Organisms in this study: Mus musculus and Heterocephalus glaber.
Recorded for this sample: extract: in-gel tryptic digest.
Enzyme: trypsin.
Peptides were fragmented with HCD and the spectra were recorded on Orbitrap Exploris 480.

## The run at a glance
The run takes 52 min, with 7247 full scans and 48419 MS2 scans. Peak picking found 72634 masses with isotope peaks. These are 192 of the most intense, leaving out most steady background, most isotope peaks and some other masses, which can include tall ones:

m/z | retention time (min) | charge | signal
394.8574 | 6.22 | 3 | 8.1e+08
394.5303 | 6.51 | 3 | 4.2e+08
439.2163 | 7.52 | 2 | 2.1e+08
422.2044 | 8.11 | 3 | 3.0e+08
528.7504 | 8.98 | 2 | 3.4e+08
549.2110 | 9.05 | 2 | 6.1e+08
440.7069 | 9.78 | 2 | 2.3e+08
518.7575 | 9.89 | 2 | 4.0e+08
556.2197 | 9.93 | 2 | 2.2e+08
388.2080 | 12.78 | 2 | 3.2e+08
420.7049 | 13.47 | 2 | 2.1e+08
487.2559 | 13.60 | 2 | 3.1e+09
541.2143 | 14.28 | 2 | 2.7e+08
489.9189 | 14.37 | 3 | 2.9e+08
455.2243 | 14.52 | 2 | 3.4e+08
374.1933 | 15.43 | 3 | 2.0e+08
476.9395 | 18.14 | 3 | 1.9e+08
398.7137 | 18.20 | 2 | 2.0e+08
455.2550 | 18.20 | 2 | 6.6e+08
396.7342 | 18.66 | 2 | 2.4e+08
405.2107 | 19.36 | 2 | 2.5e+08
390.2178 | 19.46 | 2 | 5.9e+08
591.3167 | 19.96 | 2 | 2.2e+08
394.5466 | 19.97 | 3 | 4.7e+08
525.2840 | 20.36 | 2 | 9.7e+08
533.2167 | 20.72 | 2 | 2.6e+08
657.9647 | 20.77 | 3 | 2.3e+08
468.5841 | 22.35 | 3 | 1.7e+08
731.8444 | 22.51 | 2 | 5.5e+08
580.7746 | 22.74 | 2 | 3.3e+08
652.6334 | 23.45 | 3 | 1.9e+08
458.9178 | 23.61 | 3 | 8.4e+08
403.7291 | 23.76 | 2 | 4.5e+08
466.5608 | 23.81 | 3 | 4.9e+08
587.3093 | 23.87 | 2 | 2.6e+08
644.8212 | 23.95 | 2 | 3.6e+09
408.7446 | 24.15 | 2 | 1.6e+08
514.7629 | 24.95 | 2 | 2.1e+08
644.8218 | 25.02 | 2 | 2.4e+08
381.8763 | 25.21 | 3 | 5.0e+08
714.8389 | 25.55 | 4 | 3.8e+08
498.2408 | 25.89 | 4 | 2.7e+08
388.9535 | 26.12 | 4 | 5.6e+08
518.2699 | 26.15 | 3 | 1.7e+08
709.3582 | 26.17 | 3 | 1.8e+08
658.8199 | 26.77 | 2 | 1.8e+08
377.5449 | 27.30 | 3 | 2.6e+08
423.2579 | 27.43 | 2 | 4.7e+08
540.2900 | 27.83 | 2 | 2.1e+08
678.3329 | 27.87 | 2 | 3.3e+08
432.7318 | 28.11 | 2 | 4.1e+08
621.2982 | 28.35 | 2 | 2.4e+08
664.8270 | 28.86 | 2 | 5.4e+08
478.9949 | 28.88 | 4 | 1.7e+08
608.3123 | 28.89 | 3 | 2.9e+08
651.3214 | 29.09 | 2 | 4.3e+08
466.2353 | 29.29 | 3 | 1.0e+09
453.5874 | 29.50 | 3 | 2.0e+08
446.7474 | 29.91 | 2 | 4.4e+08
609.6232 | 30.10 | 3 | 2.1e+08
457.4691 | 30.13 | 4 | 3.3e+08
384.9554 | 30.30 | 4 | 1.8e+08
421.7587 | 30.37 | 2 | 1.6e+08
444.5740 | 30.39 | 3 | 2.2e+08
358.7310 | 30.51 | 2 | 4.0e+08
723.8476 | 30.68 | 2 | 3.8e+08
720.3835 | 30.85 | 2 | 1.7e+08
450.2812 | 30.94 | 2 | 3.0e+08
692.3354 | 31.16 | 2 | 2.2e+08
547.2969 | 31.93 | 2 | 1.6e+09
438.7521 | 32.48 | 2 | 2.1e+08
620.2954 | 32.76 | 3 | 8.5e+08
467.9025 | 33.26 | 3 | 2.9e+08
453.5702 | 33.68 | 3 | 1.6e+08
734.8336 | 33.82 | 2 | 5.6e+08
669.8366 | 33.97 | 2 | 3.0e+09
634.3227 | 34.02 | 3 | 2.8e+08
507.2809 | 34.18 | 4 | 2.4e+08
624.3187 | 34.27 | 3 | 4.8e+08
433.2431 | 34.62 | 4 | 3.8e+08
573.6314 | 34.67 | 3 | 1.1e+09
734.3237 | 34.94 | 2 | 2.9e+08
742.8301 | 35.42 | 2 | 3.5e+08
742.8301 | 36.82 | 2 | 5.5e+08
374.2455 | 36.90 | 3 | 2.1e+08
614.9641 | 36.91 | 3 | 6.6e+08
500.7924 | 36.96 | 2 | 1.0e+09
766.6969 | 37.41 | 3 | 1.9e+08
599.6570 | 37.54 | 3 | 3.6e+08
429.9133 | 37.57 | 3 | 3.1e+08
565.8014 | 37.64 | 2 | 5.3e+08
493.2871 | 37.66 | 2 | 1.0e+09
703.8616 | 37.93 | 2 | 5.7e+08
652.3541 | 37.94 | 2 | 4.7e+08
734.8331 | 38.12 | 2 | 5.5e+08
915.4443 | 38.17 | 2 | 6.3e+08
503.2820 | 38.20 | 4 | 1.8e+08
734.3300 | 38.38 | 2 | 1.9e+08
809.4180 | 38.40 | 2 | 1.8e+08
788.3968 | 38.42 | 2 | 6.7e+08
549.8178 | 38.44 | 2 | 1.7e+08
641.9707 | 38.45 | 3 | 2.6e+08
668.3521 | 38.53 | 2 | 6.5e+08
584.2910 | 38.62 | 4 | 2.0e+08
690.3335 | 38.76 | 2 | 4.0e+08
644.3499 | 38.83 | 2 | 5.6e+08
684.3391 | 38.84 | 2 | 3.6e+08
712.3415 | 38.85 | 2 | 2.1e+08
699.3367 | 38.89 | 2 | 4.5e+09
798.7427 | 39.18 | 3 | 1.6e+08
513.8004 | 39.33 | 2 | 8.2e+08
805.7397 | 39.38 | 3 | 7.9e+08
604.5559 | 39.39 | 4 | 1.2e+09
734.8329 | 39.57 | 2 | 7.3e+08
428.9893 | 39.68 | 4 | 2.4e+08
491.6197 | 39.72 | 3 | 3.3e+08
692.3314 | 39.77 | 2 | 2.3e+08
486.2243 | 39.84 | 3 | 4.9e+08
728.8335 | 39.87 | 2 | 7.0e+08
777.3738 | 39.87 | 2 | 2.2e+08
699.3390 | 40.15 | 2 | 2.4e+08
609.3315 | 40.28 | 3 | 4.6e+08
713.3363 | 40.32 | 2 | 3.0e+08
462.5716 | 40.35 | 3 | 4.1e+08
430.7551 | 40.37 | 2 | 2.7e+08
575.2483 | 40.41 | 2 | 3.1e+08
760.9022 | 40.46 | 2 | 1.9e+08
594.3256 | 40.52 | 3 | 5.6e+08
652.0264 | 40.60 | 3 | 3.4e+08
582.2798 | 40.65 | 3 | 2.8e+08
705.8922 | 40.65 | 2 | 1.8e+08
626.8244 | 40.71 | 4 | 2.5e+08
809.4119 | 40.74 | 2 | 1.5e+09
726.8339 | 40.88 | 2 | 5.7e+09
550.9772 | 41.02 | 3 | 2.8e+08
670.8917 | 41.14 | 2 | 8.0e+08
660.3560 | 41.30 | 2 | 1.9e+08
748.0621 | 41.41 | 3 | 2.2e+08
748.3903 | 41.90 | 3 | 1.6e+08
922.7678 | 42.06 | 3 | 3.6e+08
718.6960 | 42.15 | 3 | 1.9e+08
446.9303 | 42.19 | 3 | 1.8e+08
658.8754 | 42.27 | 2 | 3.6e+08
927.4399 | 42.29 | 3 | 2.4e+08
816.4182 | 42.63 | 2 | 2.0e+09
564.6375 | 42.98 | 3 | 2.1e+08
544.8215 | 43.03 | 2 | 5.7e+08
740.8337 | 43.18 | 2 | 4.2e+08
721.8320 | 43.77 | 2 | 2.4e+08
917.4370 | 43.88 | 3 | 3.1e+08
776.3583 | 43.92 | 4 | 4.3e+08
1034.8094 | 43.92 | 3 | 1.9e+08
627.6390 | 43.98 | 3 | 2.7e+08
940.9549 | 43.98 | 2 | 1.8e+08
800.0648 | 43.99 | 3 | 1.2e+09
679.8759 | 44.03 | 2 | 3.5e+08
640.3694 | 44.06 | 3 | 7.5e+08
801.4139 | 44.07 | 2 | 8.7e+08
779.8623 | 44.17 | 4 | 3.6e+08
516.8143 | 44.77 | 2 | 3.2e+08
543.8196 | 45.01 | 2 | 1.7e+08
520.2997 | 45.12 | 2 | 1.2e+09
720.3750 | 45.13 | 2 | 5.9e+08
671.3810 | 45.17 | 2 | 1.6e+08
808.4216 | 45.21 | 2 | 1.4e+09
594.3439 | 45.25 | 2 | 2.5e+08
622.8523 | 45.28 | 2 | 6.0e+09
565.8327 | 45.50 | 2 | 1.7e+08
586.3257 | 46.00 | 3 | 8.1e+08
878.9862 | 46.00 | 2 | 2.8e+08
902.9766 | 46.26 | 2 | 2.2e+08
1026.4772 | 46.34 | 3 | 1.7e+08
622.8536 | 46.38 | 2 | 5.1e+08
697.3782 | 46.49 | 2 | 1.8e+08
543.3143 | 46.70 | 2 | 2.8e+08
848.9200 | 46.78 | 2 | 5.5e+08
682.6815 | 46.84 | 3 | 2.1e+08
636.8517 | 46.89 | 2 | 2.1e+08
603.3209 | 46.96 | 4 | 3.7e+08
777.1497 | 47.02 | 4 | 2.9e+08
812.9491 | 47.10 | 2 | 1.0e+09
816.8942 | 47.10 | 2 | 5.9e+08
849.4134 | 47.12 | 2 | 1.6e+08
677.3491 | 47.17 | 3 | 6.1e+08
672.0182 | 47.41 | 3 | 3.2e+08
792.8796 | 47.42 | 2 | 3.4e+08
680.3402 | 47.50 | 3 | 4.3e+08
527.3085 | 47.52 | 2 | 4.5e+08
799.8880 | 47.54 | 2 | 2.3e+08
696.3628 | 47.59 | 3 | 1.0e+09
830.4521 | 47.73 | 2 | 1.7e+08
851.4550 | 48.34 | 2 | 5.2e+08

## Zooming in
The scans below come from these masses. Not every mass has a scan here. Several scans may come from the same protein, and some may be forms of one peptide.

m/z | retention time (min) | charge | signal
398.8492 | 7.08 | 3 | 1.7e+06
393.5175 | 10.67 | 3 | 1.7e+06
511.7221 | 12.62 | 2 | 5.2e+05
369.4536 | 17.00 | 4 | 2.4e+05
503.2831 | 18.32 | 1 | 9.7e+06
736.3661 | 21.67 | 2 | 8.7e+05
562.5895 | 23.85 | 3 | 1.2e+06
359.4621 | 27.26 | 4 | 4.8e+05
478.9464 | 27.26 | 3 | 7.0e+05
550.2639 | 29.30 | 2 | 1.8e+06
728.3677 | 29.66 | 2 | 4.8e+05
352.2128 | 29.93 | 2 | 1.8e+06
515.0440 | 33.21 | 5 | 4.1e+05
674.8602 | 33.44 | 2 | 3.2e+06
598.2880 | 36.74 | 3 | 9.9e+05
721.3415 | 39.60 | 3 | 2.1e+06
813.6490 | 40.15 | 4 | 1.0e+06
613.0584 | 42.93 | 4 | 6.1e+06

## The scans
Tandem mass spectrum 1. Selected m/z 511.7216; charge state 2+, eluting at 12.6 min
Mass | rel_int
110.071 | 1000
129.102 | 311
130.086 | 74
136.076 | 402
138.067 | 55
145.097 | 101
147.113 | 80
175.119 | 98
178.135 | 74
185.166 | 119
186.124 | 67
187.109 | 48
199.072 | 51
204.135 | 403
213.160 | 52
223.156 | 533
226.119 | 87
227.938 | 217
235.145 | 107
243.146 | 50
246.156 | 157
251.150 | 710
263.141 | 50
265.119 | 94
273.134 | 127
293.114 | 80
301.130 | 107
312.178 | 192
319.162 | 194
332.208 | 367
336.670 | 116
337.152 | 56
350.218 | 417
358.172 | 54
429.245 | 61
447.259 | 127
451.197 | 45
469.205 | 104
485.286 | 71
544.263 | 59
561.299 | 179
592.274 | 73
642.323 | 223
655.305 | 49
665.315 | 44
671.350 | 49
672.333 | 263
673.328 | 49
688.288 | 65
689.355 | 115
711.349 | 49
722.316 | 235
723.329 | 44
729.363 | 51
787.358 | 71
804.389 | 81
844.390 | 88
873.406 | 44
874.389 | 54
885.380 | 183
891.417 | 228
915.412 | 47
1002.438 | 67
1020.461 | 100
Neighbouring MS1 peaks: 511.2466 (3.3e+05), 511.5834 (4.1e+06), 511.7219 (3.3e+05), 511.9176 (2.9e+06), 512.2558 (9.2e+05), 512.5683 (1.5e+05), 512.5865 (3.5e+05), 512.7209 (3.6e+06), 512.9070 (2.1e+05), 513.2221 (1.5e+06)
Peptide matches: {"HYTEMDAR": "good"}
Fragment ions:
| m/z | ion |
|---|---|
| 175.119 | y1 |
| 246.156 | y2 |
| 722.316 | y6 |
| 885.380 | y7 |
| 301.130 | b2 |
| 273.134 | a2 |
| 110.071 | imm. H |
| 136.076 | imm. Y |
Probable co-eluting peptide: HLVYESDQNKDGK/3 at m/z 511.58, with y1 147.113, y2 204.135, b2 251.150, y3 319.162, b3 350.218, y4 447.259, y5 561.299, b5 642.323, y6 689.355, b6 729.363, y7 804.389, b7 844.390, y8 891.417, y9 1020.461

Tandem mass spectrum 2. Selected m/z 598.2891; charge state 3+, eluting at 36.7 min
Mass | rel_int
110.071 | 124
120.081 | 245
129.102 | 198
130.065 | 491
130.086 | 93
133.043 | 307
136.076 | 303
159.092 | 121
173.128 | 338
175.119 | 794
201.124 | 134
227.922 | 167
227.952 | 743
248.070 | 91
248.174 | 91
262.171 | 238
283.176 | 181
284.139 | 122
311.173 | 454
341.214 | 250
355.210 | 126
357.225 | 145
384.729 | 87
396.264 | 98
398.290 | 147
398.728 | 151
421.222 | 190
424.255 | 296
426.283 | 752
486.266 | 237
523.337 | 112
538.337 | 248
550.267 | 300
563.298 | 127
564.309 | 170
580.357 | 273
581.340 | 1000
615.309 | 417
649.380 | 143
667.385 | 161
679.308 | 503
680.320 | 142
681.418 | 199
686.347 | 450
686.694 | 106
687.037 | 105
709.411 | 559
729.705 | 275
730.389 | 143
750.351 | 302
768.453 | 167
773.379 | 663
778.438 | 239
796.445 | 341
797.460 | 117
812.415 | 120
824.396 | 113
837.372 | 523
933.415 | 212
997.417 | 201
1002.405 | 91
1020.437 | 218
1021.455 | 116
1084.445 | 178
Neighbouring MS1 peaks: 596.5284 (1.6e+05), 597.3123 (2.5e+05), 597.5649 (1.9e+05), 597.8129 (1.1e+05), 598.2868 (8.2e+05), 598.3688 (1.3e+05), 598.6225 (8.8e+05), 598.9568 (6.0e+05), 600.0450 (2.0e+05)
Peptide matches: {"VRGLPWSC[Carbamidomethyl]SAEEVM[Oxidation]R": "firm"}
Fragment ions:
| m/z | ion |
|---|---|
| 175.119 | y1 |
| 421.222 | y3 |
| 550.267 | y4 |
| 679.308 | y5 |
| 750.351 | y6 |
| 837.372 | y7 |
| 997.417 | y8 |
| 1084.445 | y9 |
| 426.283 | b4 |
| 523.337 | b5 |
| 262.171 | b5 2+ |
| 709.411 | b6 |
| 355.210 | b6 2+ |
| 796.445 | b7 |
| 398.728 | b7 2+ |
| 357.225 | y3-CH4SO |
| 486.266 | y4-CH4SO |
| 615.309 | y5-CH4SO |
| 686.347 | y6-CH4SO |
| 773.379 | y7-CH4SO |
| 933.415 | y8-CH4SO |
| 1020.437 | y9-CH4SO |
| 120.081 | b2-NH3 2+ |
| 778.438 | b7-H2O |
| 398.290 | a4 |
| 681.418 | a6 |
| 768.453 | a7 |
| 133.043 | imm. C(cam) |
| 159.092 | imm. W |

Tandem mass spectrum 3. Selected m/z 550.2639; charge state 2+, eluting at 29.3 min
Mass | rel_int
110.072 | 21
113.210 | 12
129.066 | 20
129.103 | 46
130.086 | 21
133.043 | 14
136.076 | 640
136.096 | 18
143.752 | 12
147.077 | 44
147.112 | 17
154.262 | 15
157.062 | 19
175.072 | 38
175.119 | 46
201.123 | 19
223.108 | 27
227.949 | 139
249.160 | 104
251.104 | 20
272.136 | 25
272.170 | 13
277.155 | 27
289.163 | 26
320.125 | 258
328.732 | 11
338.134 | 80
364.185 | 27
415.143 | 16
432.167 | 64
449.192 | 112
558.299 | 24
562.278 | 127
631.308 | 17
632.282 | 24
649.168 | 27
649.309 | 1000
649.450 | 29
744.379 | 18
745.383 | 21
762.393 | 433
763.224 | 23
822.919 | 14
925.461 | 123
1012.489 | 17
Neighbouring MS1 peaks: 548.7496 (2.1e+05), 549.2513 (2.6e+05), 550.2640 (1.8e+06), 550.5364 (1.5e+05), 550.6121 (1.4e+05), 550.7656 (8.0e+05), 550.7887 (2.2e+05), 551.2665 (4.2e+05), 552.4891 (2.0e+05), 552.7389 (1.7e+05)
Peptide matches: {"SSYISIC[Carbamidomethyl]NR": "firm"}
Fragment ions:
| m/z | ion |
|---|---|
| 175.119 | y1 |
| 289.163 | y2 |
| 449.192 | y3 |
| 562.278 | y4 |
| 649.309 | y5 |
| 762.393 | y6 |
| 925.461 | y7 |
| 1012.489 | y8 |
| 175.072 | b2 |
| 338.134 | b3 |
| 272.136 | y2-NH3 |
| 432.167 | y3-NH3 |
| 631.308 | y5-H2O |
| 632.282 | y5-NH3 |
| 744.379 | y6-H2O |
| 157.062 | b2-H2O |
| 320.125 | b3-H2O |
| 147.077 | a2 |
| 201.123 | internal IS |
| 223.108 | internal SY-CO |
| 249.160 | internal YI-CO |
| 251.104 | internal SY |
| 277.155 | internal YI |
| 364.185 | internal SYI |
| 133.043 | imm. C(cam) |
| 136.076 | imm. Y |

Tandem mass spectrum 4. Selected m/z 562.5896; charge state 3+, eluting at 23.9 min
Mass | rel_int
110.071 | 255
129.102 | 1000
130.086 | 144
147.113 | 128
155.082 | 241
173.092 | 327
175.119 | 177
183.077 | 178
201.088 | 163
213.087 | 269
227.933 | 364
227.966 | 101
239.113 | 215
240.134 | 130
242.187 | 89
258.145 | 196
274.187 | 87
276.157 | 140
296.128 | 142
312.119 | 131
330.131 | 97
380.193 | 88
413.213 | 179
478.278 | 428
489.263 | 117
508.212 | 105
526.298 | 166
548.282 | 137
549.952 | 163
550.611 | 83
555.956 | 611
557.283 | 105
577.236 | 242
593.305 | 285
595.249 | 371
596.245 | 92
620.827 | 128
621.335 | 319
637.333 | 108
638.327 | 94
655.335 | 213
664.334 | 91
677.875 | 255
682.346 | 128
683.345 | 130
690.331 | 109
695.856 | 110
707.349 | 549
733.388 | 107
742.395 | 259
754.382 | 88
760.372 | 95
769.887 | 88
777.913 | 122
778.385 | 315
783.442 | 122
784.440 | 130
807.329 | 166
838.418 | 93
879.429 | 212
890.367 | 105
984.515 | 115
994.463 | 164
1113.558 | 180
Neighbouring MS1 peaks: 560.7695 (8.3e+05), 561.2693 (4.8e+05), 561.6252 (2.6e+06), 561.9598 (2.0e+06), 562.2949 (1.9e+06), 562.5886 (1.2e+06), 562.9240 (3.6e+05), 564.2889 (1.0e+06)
Peptide matches: {"HTGPN[Deamidated]SPDTANDGFVR": "good"}
Fragment ions:
| m/z | ion |
|---|---|
| 175.119 | y1 |
| 274.187 | y2 |
| 478.278 | y4 |
| 593.305 | y5 |
| 707.349 | y6 |
| 778.385 | y7 |
| 879.429 | y8 |
| 994.463 | y9 |
| 239.113 | b2 |
| 508.212 | b5 |
| 595.249 | b6 |
| 807.329 | b8 |
| 690.331 | y6-NH3 |
| 760.372 | y7-H2O |
| 577.236 | b6-H2O |
| 890.367 | b9-H2O |
| 110.071 | imm. H |

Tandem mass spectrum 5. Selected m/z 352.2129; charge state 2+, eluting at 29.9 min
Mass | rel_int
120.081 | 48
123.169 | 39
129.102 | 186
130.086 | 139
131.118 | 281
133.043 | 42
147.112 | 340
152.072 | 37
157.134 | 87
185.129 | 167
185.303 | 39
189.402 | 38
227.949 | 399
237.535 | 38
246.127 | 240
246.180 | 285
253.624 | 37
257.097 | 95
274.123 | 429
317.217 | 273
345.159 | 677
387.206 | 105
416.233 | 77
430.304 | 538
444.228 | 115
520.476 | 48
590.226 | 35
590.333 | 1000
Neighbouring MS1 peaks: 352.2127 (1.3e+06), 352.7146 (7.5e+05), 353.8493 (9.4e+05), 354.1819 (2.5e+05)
Peptide matches: unknown

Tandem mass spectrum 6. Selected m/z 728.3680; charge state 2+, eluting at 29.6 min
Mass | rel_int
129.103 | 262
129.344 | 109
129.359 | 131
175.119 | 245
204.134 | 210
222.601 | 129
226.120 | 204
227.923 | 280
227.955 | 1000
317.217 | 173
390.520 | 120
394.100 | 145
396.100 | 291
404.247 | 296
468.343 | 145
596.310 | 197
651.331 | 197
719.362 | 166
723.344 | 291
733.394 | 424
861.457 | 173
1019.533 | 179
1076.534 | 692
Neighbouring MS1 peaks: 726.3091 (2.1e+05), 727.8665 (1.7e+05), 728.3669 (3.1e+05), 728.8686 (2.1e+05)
Peptide matches: {"PGPQGGTGAPTMSLGK": "firm"}
Fragment ions:
| m/z | ion |
|---|---|
| 204.134 | y2 |
| 317.217 | y3 |
| 404.247 | y4 |
| 733.394 | y7 |
| 861.457 | y9 |
| 1019.533 | y11 |
| 1076.534 | y12 |
| 651.331 | y14 2+ |
| 723.344 | b9 |
| 129.103 | y1-H2O |
| 719.362 | precursor-H2O 2+ |
| 226.120 | internal PQ |

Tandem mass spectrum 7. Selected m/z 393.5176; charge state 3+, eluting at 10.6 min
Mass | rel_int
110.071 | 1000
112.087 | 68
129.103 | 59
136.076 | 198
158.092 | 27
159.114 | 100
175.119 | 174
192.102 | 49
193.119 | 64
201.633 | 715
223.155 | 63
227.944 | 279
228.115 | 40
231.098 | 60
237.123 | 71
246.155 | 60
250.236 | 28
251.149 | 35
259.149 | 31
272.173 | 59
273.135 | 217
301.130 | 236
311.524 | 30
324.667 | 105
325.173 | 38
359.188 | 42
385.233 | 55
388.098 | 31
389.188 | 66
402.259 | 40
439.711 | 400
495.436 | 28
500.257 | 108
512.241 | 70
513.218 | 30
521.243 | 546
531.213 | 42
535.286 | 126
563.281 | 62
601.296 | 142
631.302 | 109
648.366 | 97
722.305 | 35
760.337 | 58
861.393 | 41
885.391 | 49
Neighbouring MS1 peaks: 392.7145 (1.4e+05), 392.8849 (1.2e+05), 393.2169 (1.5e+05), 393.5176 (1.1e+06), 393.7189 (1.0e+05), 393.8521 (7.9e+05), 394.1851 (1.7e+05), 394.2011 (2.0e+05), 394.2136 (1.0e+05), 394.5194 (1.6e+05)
Compared with scan 1, this peptide measures about 156.10 Da heavier. Recurring here: that scan's b2 and y1. Moved by the same mass: scan 1's y2 to 402.259 (y3 here).
Peptide matches: {"HYTEMDARR": "firm"}
Fragment ions:
| m/z | ion |
|---|---|
| 175.119 | y1 |
| 402.259 | y3 |
| 201.633 | y3 2+ |
| 259.149 | y4 2+ |
| 324.667 | y5 2+ |
| 389.188 | y6 2+ |
| 439.711 | y7 2+ |
| 521.243 | y8 2+ |
| 301.130 | b2 |
| 158.092 | y1-NH3 |
| 385.233 | y3-NH3 |
| 193.119 | y3-NH3 2+ |
| 500.257 | y4-NH3 |
| 631.302 | y5-NH3 |
| 760.337 | y6-NH3 |
| 861.393 | y7-NH3 |
| 512.241 | y8-H2O 2+ |
| 273.135 | a2 |
| 231.098 | internal TE |
| 110.071 | imm. H |
| 112.087 | imm. R-NH3 |
| 136.076 | imm. Y |

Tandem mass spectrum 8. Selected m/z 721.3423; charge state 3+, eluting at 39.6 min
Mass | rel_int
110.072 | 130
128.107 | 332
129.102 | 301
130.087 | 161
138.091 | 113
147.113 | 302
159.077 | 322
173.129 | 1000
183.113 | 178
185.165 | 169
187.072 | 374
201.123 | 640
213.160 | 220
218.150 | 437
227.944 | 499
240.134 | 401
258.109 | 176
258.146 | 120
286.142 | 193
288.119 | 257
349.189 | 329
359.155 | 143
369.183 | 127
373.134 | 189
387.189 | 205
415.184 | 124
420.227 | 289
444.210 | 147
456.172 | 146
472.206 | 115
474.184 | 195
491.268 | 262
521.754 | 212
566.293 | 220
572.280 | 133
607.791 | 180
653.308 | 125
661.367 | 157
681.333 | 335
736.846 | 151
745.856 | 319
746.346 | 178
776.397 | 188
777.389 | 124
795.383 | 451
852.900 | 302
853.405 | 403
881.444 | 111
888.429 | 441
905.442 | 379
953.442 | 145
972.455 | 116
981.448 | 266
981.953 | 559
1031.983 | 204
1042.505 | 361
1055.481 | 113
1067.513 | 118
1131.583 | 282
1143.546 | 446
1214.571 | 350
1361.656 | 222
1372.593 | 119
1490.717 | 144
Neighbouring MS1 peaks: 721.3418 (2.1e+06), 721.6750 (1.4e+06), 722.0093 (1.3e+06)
Peptide matches: {"VTGEADVEFATHEDAVAAMAK": "firm"}
Fragment ions:
| m/z | ion |
|---|---|
| 147.113 | y1 |
| 218.150 | y2 |
| 349.189 | y3 |
| 420.227 | y4 |
| 491.268 | y5 |
| 661.367 | y7 |
| 776.397 | y8 |
| 905.442 | y9 |
| 1042.505 | y10 |
| 521.754 | y10 2+ |
| 1143.546 | y11 |
| 572.280 | y11 2+ |
| 1214.571 | y12 |
| 607.791 | y12 2+ |
| 1361.656 | y13 |
| 681.333 | y13 2+ |
| 1490.717 | y14 |
| 745.856 | y14 2+ |
| 795.383 | y15 2+ |
| 852.900 | y16 2+ |
| 888.429 | y17 2+ |
| 981.448 | y19 2+ |
| 1031.983 | y20 2+ |
| 201.123 | b2 |
| 258.146 | b3 |
| 387.189 | b4 |
| 129.102 | y1-H2O |
| 130.087 | y1-NH3 |
| 736.846 | y14-H2O 2+ |
| 972.455 | y19-H2O 2+ |
| 183.113 | b2-H2O |
| 240.134 | b3-H2O |
| 369.183 | b4-H2O |
| 173.129 | a2 |
| 159.077 | internal TG |
| 187.072 | internal GE |
| 258.109 | internal GEA |
| 286.142 | internal ADV |
| 288.119 | internal TGE |
| 359.155 | internal TGEA |
| 373.134 | internal GEAD |
| 415.184 | internal EADV |
| 110.072 | imm. H |
| 853.405 | y16 2+ 13C |
| 981.953 | y19 2+ 13C |

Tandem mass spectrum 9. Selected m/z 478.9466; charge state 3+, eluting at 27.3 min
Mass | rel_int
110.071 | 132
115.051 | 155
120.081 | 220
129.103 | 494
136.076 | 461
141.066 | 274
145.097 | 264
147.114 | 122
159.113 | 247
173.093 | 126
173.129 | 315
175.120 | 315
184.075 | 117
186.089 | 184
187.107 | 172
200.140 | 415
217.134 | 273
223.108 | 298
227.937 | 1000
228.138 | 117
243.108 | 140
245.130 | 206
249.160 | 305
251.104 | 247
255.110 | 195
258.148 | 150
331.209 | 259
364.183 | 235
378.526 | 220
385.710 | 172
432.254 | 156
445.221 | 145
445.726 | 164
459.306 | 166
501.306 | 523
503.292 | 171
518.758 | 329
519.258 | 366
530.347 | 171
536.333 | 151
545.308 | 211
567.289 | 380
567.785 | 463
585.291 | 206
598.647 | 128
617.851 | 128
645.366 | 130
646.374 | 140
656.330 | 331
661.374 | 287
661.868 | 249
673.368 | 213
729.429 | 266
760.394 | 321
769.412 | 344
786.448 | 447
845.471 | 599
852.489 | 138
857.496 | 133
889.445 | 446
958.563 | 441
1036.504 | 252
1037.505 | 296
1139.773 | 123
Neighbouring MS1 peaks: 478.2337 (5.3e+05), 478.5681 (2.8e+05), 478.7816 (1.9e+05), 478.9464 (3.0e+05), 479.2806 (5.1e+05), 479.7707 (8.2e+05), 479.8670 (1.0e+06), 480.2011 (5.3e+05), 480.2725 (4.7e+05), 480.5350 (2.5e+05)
Peptide matches: {"LSYLLSEKPKEK": "firm"}
Fragment ions:
| m/z | ion |
|---|---|
| 147.114 | y1 |
| 501.306 | y4 |
| 845.471 | y7 |
| 958.563 | y8 |
| 536.333 | y9 2+ |
| 617.851 | y10 2+ |
| 661.374 | y11 2+ |
| 364.183 | b3 |
| 129.103 | y1-H2O |
| 258.148 | y2-H2O |
| 173.129 | a2 |
| 136.076 | imm. Y |

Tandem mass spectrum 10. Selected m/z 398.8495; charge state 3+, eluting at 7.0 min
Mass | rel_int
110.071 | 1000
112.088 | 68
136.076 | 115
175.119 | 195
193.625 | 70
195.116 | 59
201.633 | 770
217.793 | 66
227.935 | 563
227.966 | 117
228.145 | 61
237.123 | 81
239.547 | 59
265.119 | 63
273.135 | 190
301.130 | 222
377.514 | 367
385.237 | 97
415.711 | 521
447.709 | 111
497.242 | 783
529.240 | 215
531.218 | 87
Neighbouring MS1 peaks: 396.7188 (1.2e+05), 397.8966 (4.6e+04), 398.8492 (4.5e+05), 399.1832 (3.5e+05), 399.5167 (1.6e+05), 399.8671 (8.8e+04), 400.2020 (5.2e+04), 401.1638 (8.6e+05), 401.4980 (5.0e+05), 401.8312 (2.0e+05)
Compared with scan 7, this peptide measures about 16.00 Da heavier. Shared peaks include scan 7's b2, y1 and y3 2+. Shifted by that mass, divided by the ion's charge: that scan's y7 2+ to 447.709, y8 2+ to 529.240.
Peptide matches: {"HYTEM[Oxidation]DARR": "firm"}
Fragment ions:
| m/z | ion |
|---|---|
| 175.119 | y1 |
| 201.633 | y3 2+ |
| 447.709 | y7 2+ |
| 529.240 | y8 2+ |
| 301.130 | b2 |
| 531.218 | b4 |
| 415.711 | y7-CH4SO 2+ |
| 497.242 | y8-CH4SO 2+ |
| 273.135 | a2 |
| 377.514 | precursor-CH4SO 3+ |
| 228.145 | internal AR |
| 237.123 | internal YT-CO |
| 265.119 | internal YT |
| 110.071 | imm. H |
| 112.088 | imm. R-NH3 |
| 136.076 | imm. Y |

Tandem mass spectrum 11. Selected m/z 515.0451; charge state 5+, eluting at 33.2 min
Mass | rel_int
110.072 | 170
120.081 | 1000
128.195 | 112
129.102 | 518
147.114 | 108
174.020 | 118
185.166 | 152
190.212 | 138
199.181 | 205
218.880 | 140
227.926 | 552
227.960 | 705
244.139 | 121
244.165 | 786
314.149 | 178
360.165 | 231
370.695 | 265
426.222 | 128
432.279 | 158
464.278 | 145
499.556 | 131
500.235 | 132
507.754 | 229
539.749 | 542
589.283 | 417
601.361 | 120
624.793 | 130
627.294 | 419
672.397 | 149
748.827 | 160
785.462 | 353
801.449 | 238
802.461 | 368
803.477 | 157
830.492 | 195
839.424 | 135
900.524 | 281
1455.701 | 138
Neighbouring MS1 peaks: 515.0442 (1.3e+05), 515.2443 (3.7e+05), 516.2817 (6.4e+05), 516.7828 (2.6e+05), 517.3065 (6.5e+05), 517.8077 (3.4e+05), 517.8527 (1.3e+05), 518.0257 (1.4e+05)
Peptide matches: {"HTM[Oxidation]HVGR[Methyl]GGDVFGDTSFLSNHGGR": "speculative", "HTM[Oxidation]HVGRGGD[Methyl]VFGDTSFLSNHGGR": "speculative"}
Fragment ions (top candidate):
| m/z | ion |
|---|---|
| 426.222 | y4 |
| 627.294 | y6 |
| 314.149 | y6 2+ |
| 370.695 | y7 2+ |
| 539.749 | b10 2+ |
| 360.165 | b10 3+ |
| 589.283 | b11 2+ |
| 748.827 | b14 2+ |
| 499.556 | b14 3+ |
| 110.072 | imm. H |
| 120.081 | imm. F |

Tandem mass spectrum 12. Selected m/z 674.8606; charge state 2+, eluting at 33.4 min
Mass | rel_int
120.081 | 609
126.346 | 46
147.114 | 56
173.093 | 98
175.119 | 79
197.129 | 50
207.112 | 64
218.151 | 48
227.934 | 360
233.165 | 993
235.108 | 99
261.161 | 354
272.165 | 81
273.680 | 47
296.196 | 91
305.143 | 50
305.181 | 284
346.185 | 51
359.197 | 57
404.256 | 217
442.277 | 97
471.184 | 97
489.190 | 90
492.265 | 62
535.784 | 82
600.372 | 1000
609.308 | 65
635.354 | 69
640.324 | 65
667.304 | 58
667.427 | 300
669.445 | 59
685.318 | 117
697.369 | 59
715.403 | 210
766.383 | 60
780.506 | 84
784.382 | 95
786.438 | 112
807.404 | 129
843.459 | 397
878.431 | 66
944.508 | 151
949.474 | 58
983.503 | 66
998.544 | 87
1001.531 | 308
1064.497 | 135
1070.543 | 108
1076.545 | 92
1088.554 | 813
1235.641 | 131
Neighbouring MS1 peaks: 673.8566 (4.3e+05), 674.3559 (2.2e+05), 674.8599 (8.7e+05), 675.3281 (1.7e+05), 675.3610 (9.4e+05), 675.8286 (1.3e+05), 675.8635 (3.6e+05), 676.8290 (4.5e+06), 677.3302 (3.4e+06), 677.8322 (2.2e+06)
Peptide matches: {"IFSGTGADPVVSAK": "firm"}
Fragment ions:
| m/z | ion |
|---|---|
| 147.114 | y1 |
| 218.151 | y2 |
| 305.181 | y3 |
| 404.256 | y4 |
| 600.372 | y6 |
| 715.403 | y7 |
| 786.438 | y8 |
| 843.459 | y9 |
| 944.508 | y10 |
| 1001.531 | y11 |
| 1088.554 | y12 |
| 1235.641 | y13 |
| 261.161 | b2 |
| 492.265 | y11-H2O 2+ |
| 1070.543 | y12-H2O |
| 535.784 | y12-H2O 2+ |
| 609.308 | y13-H2O 2+ |
| 233.165 | a2 |
| 197.129 | internal PV |
| 207.112 | internal FS-CO |
| 235.108 | internal FS |
| 296.196 | internal PVV |
| 120.081 | imm. F |

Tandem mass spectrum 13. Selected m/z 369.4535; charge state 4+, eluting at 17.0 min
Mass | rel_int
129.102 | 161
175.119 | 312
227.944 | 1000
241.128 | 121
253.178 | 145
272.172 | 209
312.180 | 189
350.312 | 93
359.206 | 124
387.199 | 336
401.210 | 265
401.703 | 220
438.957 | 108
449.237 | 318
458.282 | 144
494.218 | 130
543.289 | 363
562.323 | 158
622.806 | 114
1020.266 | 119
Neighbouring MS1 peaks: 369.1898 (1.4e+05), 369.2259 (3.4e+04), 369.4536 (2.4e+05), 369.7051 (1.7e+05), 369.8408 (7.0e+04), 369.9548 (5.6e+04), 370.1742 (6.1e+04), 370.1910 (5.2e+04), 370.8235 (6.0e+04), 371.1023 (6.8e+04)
Peptide matches: {"TREVGIQEIHHR": "firm"}
Fragment ions:
| m/z | ion |
|---|---|
| 175.119 | y1 |
| 312.180 | y2 |
| 449.237 | y3 |
| 562.323 | y4 |
| 387.199 | b3 |
| 543.289 | b5 |
| 401.210 | y6-H2O 2+ |
| 401.703 | y6-NH3 2+ |
| 241.128 | b2-NH3 |
| 359.206 | a3 |

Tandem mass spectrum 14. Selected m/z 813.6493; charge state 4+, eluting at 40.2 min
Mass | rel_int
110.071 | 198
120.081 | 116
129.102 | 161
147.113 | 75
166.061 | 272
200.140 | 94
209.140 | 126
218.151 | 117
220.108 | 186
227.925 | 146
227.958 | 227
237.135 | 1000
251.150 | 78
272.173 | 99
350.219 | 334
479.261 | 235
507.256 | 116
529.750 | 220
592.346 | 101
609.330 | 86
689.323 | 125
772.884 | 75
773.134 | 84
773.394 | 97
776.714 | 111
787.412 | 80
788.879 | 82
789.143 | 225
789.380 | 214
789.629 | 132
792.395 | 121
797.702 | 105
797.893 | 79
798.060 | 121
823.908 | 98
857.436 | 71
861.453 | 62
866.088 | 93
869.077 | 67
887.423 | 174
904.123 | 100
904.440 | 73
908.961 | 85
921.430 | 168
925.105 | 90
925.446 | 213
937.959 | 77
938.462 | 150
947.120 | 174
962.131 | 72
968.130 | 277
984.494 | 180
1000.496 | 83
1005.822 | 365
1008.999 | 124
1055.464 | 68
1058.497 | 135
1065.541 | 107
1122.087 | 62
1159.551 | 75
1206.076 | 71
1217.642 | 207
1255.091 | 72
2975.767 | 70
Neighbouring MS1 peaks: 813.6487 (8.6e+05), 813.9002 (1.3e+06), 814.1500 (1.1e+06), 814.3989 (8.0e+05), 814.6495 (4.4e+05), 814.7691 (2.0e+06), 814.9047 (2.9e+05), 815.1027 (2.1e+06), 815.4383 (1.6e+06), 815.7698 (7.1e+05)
Peptide matches: unassigned

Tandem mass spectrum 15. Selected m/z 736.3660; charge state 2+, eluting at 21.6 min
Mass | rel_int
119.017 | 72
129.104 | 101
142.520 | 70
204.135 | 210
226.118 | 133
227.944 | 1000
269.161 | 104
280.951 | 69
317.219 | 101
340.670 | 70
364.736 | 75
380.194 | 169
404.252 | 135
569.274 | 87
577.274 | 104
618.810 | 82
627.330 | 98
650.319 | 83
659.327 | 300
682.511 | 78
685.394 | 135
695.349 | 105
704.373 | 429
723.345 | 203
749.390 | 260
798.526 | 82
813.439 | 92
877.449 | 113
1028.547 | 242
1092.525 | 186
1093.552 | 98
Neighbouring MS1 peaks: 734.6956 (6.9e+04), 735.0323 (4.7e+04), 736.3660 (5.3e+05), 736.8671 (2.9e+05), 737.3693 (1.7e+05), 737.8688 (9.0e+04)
Against scan 6, this peptide measures about 16.00 Da heavier. The peaks in common include that scan's b9, y2, y3 and y4. Moved by the same mass, divided by the ion's charge: that scan's y7 to 749.390, y9 to 877.449, y14 2+ to 659.327.
Peptide matches: {"PGPQGGTGAPTM[Oxidation]SLGK": "good"}
Fragment ions:
| m/z | ion |
|---|---|
| 204.135 | y2 |
| 317.219 | y3 |
| 404.252 | y4 |
| 749.390 | y7 |
| 877.449 | y9 |
| 659.327 | y14 2+ |
| 380.194 | b4 |
| 723.345 | b9 |
| 129.104 | y1-H2O |
| 685.394 | y7-CH4SO |
| 1028.547 | y12-CH4SO |
| 627.330 | y14-CH4SO 2+ |
| 650.319 | y14-H2O 2+ |
| 577.274 | b7-H2O |
| 695.349 | a9 |
| 226.118 | internal GAP |

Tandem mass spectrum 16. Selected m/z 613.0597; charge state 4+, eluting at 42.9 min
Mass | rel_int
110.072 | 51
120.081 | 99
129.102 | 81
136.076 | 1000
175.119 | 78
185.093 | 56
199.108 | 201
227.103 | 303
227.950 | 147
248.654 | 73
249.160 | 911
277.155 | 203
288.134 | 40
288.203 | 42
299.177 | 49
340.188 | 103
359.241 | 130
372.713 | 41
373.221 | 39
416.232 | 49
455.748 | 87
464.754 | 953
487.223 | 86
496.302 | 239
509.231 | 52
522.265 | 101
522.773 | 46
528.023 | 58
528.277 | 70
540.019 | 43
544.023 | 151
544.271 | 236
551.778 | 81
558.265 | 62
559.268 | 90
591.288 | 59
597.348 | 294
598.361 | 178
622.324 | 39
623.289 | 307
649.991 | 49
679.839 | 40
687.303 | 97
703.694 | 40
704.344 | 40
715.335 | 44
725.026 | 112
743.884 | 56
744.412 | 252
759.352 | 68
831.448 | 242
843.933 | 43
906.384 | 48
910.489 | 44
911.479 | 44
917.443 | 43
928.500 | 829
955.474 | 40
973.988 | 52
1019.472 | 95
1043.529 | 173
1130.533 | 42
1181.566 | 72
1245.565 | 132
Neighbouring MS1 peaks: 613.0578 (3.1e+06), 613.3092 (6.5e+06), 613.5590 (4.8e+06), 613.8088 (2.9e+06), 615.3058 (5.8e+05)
Peptide matches: {"YLPELM[Oxidation]AEKDSLDPSFTHALR": "firm"}
Fragment ions:
| m/z | ion |
|---|---|
| 175.119 | y1 |
| 288.203 | y2 |
| 359.241 | y3 |
| 496.302 | y4 |
| 248.654 | y4 2+ |
| 597.348 | y5 |
| 299.177 | y5 2+ |
| 744.412 | y6 |
| 372.713 | y6 2+ |
| 831.448 | y7 |
| 416.232 | y7 2+ |
| 928.500 | y8 |
| 464.754 | y8 2+ |
| 1043.529 | y9 |
| 522.265 | y9 2+ |
| 622.324 | y11 2+ |
| 679.839 | y12 2+ |
| 743.884 | y13 2+ |
| 843.933 | y15 2+ |
| 917.443 | y16 2+ |
| 973.988 | y17 2+ |
| 725.026 | y19 3+ |
| 544.023 | y19 4+ |
| 277.155 | b2 |
| 910.489 | y8-H2O |
| 911.479 | y8-NH3 |
| 455.748 | y8-H2O 2+ |
| 249.160 | a2 |
| 185.093 | internal PS |
| 199.108 | internal PE-CO |
| 227.103 | internal PE |
| 340.188 | internal LPE |
| 487.223 | internal PELM[Oxidation] |
| 687.303 | internal PELM[Oxidation]AE |
| 110.072 | imm. H |
| 120.081 | imm. F |
| 136.076 | imm. Y |
| 544.271 | y19 4+ 13C |

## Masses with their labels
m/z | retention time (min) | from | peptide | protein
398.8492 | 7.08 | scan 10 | HYTEM[Oxidation]DARR | Cdc42ep1
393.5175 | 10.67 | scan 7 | HYTEMDARR | Cdc42ep1
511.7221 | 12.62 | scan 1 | HYTEMDAR | Cdc42ep1
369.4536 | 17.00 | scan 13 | TREVGIQEIHHR | Elp3
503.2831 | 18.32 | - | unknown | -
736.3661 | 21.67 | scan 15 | PGPQGGTGAPTM[Oxidation]SLGK | Cdc42ep1
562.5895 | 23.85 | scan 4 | HTGPN[Deamidated]SPDTANDGFVR | Hnrnph2 (or a close relative)
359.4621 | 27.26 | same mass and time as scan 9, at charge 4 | LSYLLSEKPKEK | Tbrg4
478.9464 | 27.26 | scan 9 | LSYLLSEKPKEK | Tbrg4
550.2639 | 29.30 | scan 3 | SSYISIC[Carbamidomethyl]NR | Gfra2
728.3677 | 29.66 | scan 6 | PGPQGGTGAPTMSLGK | Cdc42ep1
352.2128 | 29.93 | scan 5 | unknown | -
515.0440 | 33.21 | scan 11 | HTM[Oxidation]HVGR[Methyl]GGDVFGDTSFLSNHGGR (only a guess) | Cdc42ep1, if the peptide is right
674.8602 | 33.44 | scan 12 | IFSGTGADPVVSAK | Gfra2
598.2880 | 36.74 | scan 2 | VRGLPWSC[Carbamidomethyl]SAEEVM[Oxidation]R | Hnrnph2
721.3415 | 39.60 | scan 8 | VTGEADVEFATHEDAVAAMAK | Hnrnph2
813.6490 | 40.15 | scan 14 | unknown | -
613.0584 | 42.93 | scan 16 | YLPELM[Oxidation]AEKDSLDPSFTHALR | Khdrbs3

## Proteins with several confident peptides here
- Scans 1, 6, 7, 10 and 15: 3 peptides of Cdc42 effector protein 1 (Cdc42ep1, Q91W92, Mus musculus). These scans cover residues 2-17 and 348-356 of its 409 residues. Scan 11 may belong here too.
- Scans 2, 4 and 8: 3 peptides of Heterogeneous nuclear ribonucleoprotein H2 (Hnrnph2, P70333, Mus musculus). These scans cover residues 15-29, 99-114 and 327-347 of its 449 residues. 1 of the peptides could also come from a close relative.
- Scans 3 and 12: 2 peptides of GDNF family receptor alpha-2 (Gfra2, O08842, Mus musculus). These scans cover residues 144-157 and 179-187 of its 464 residues.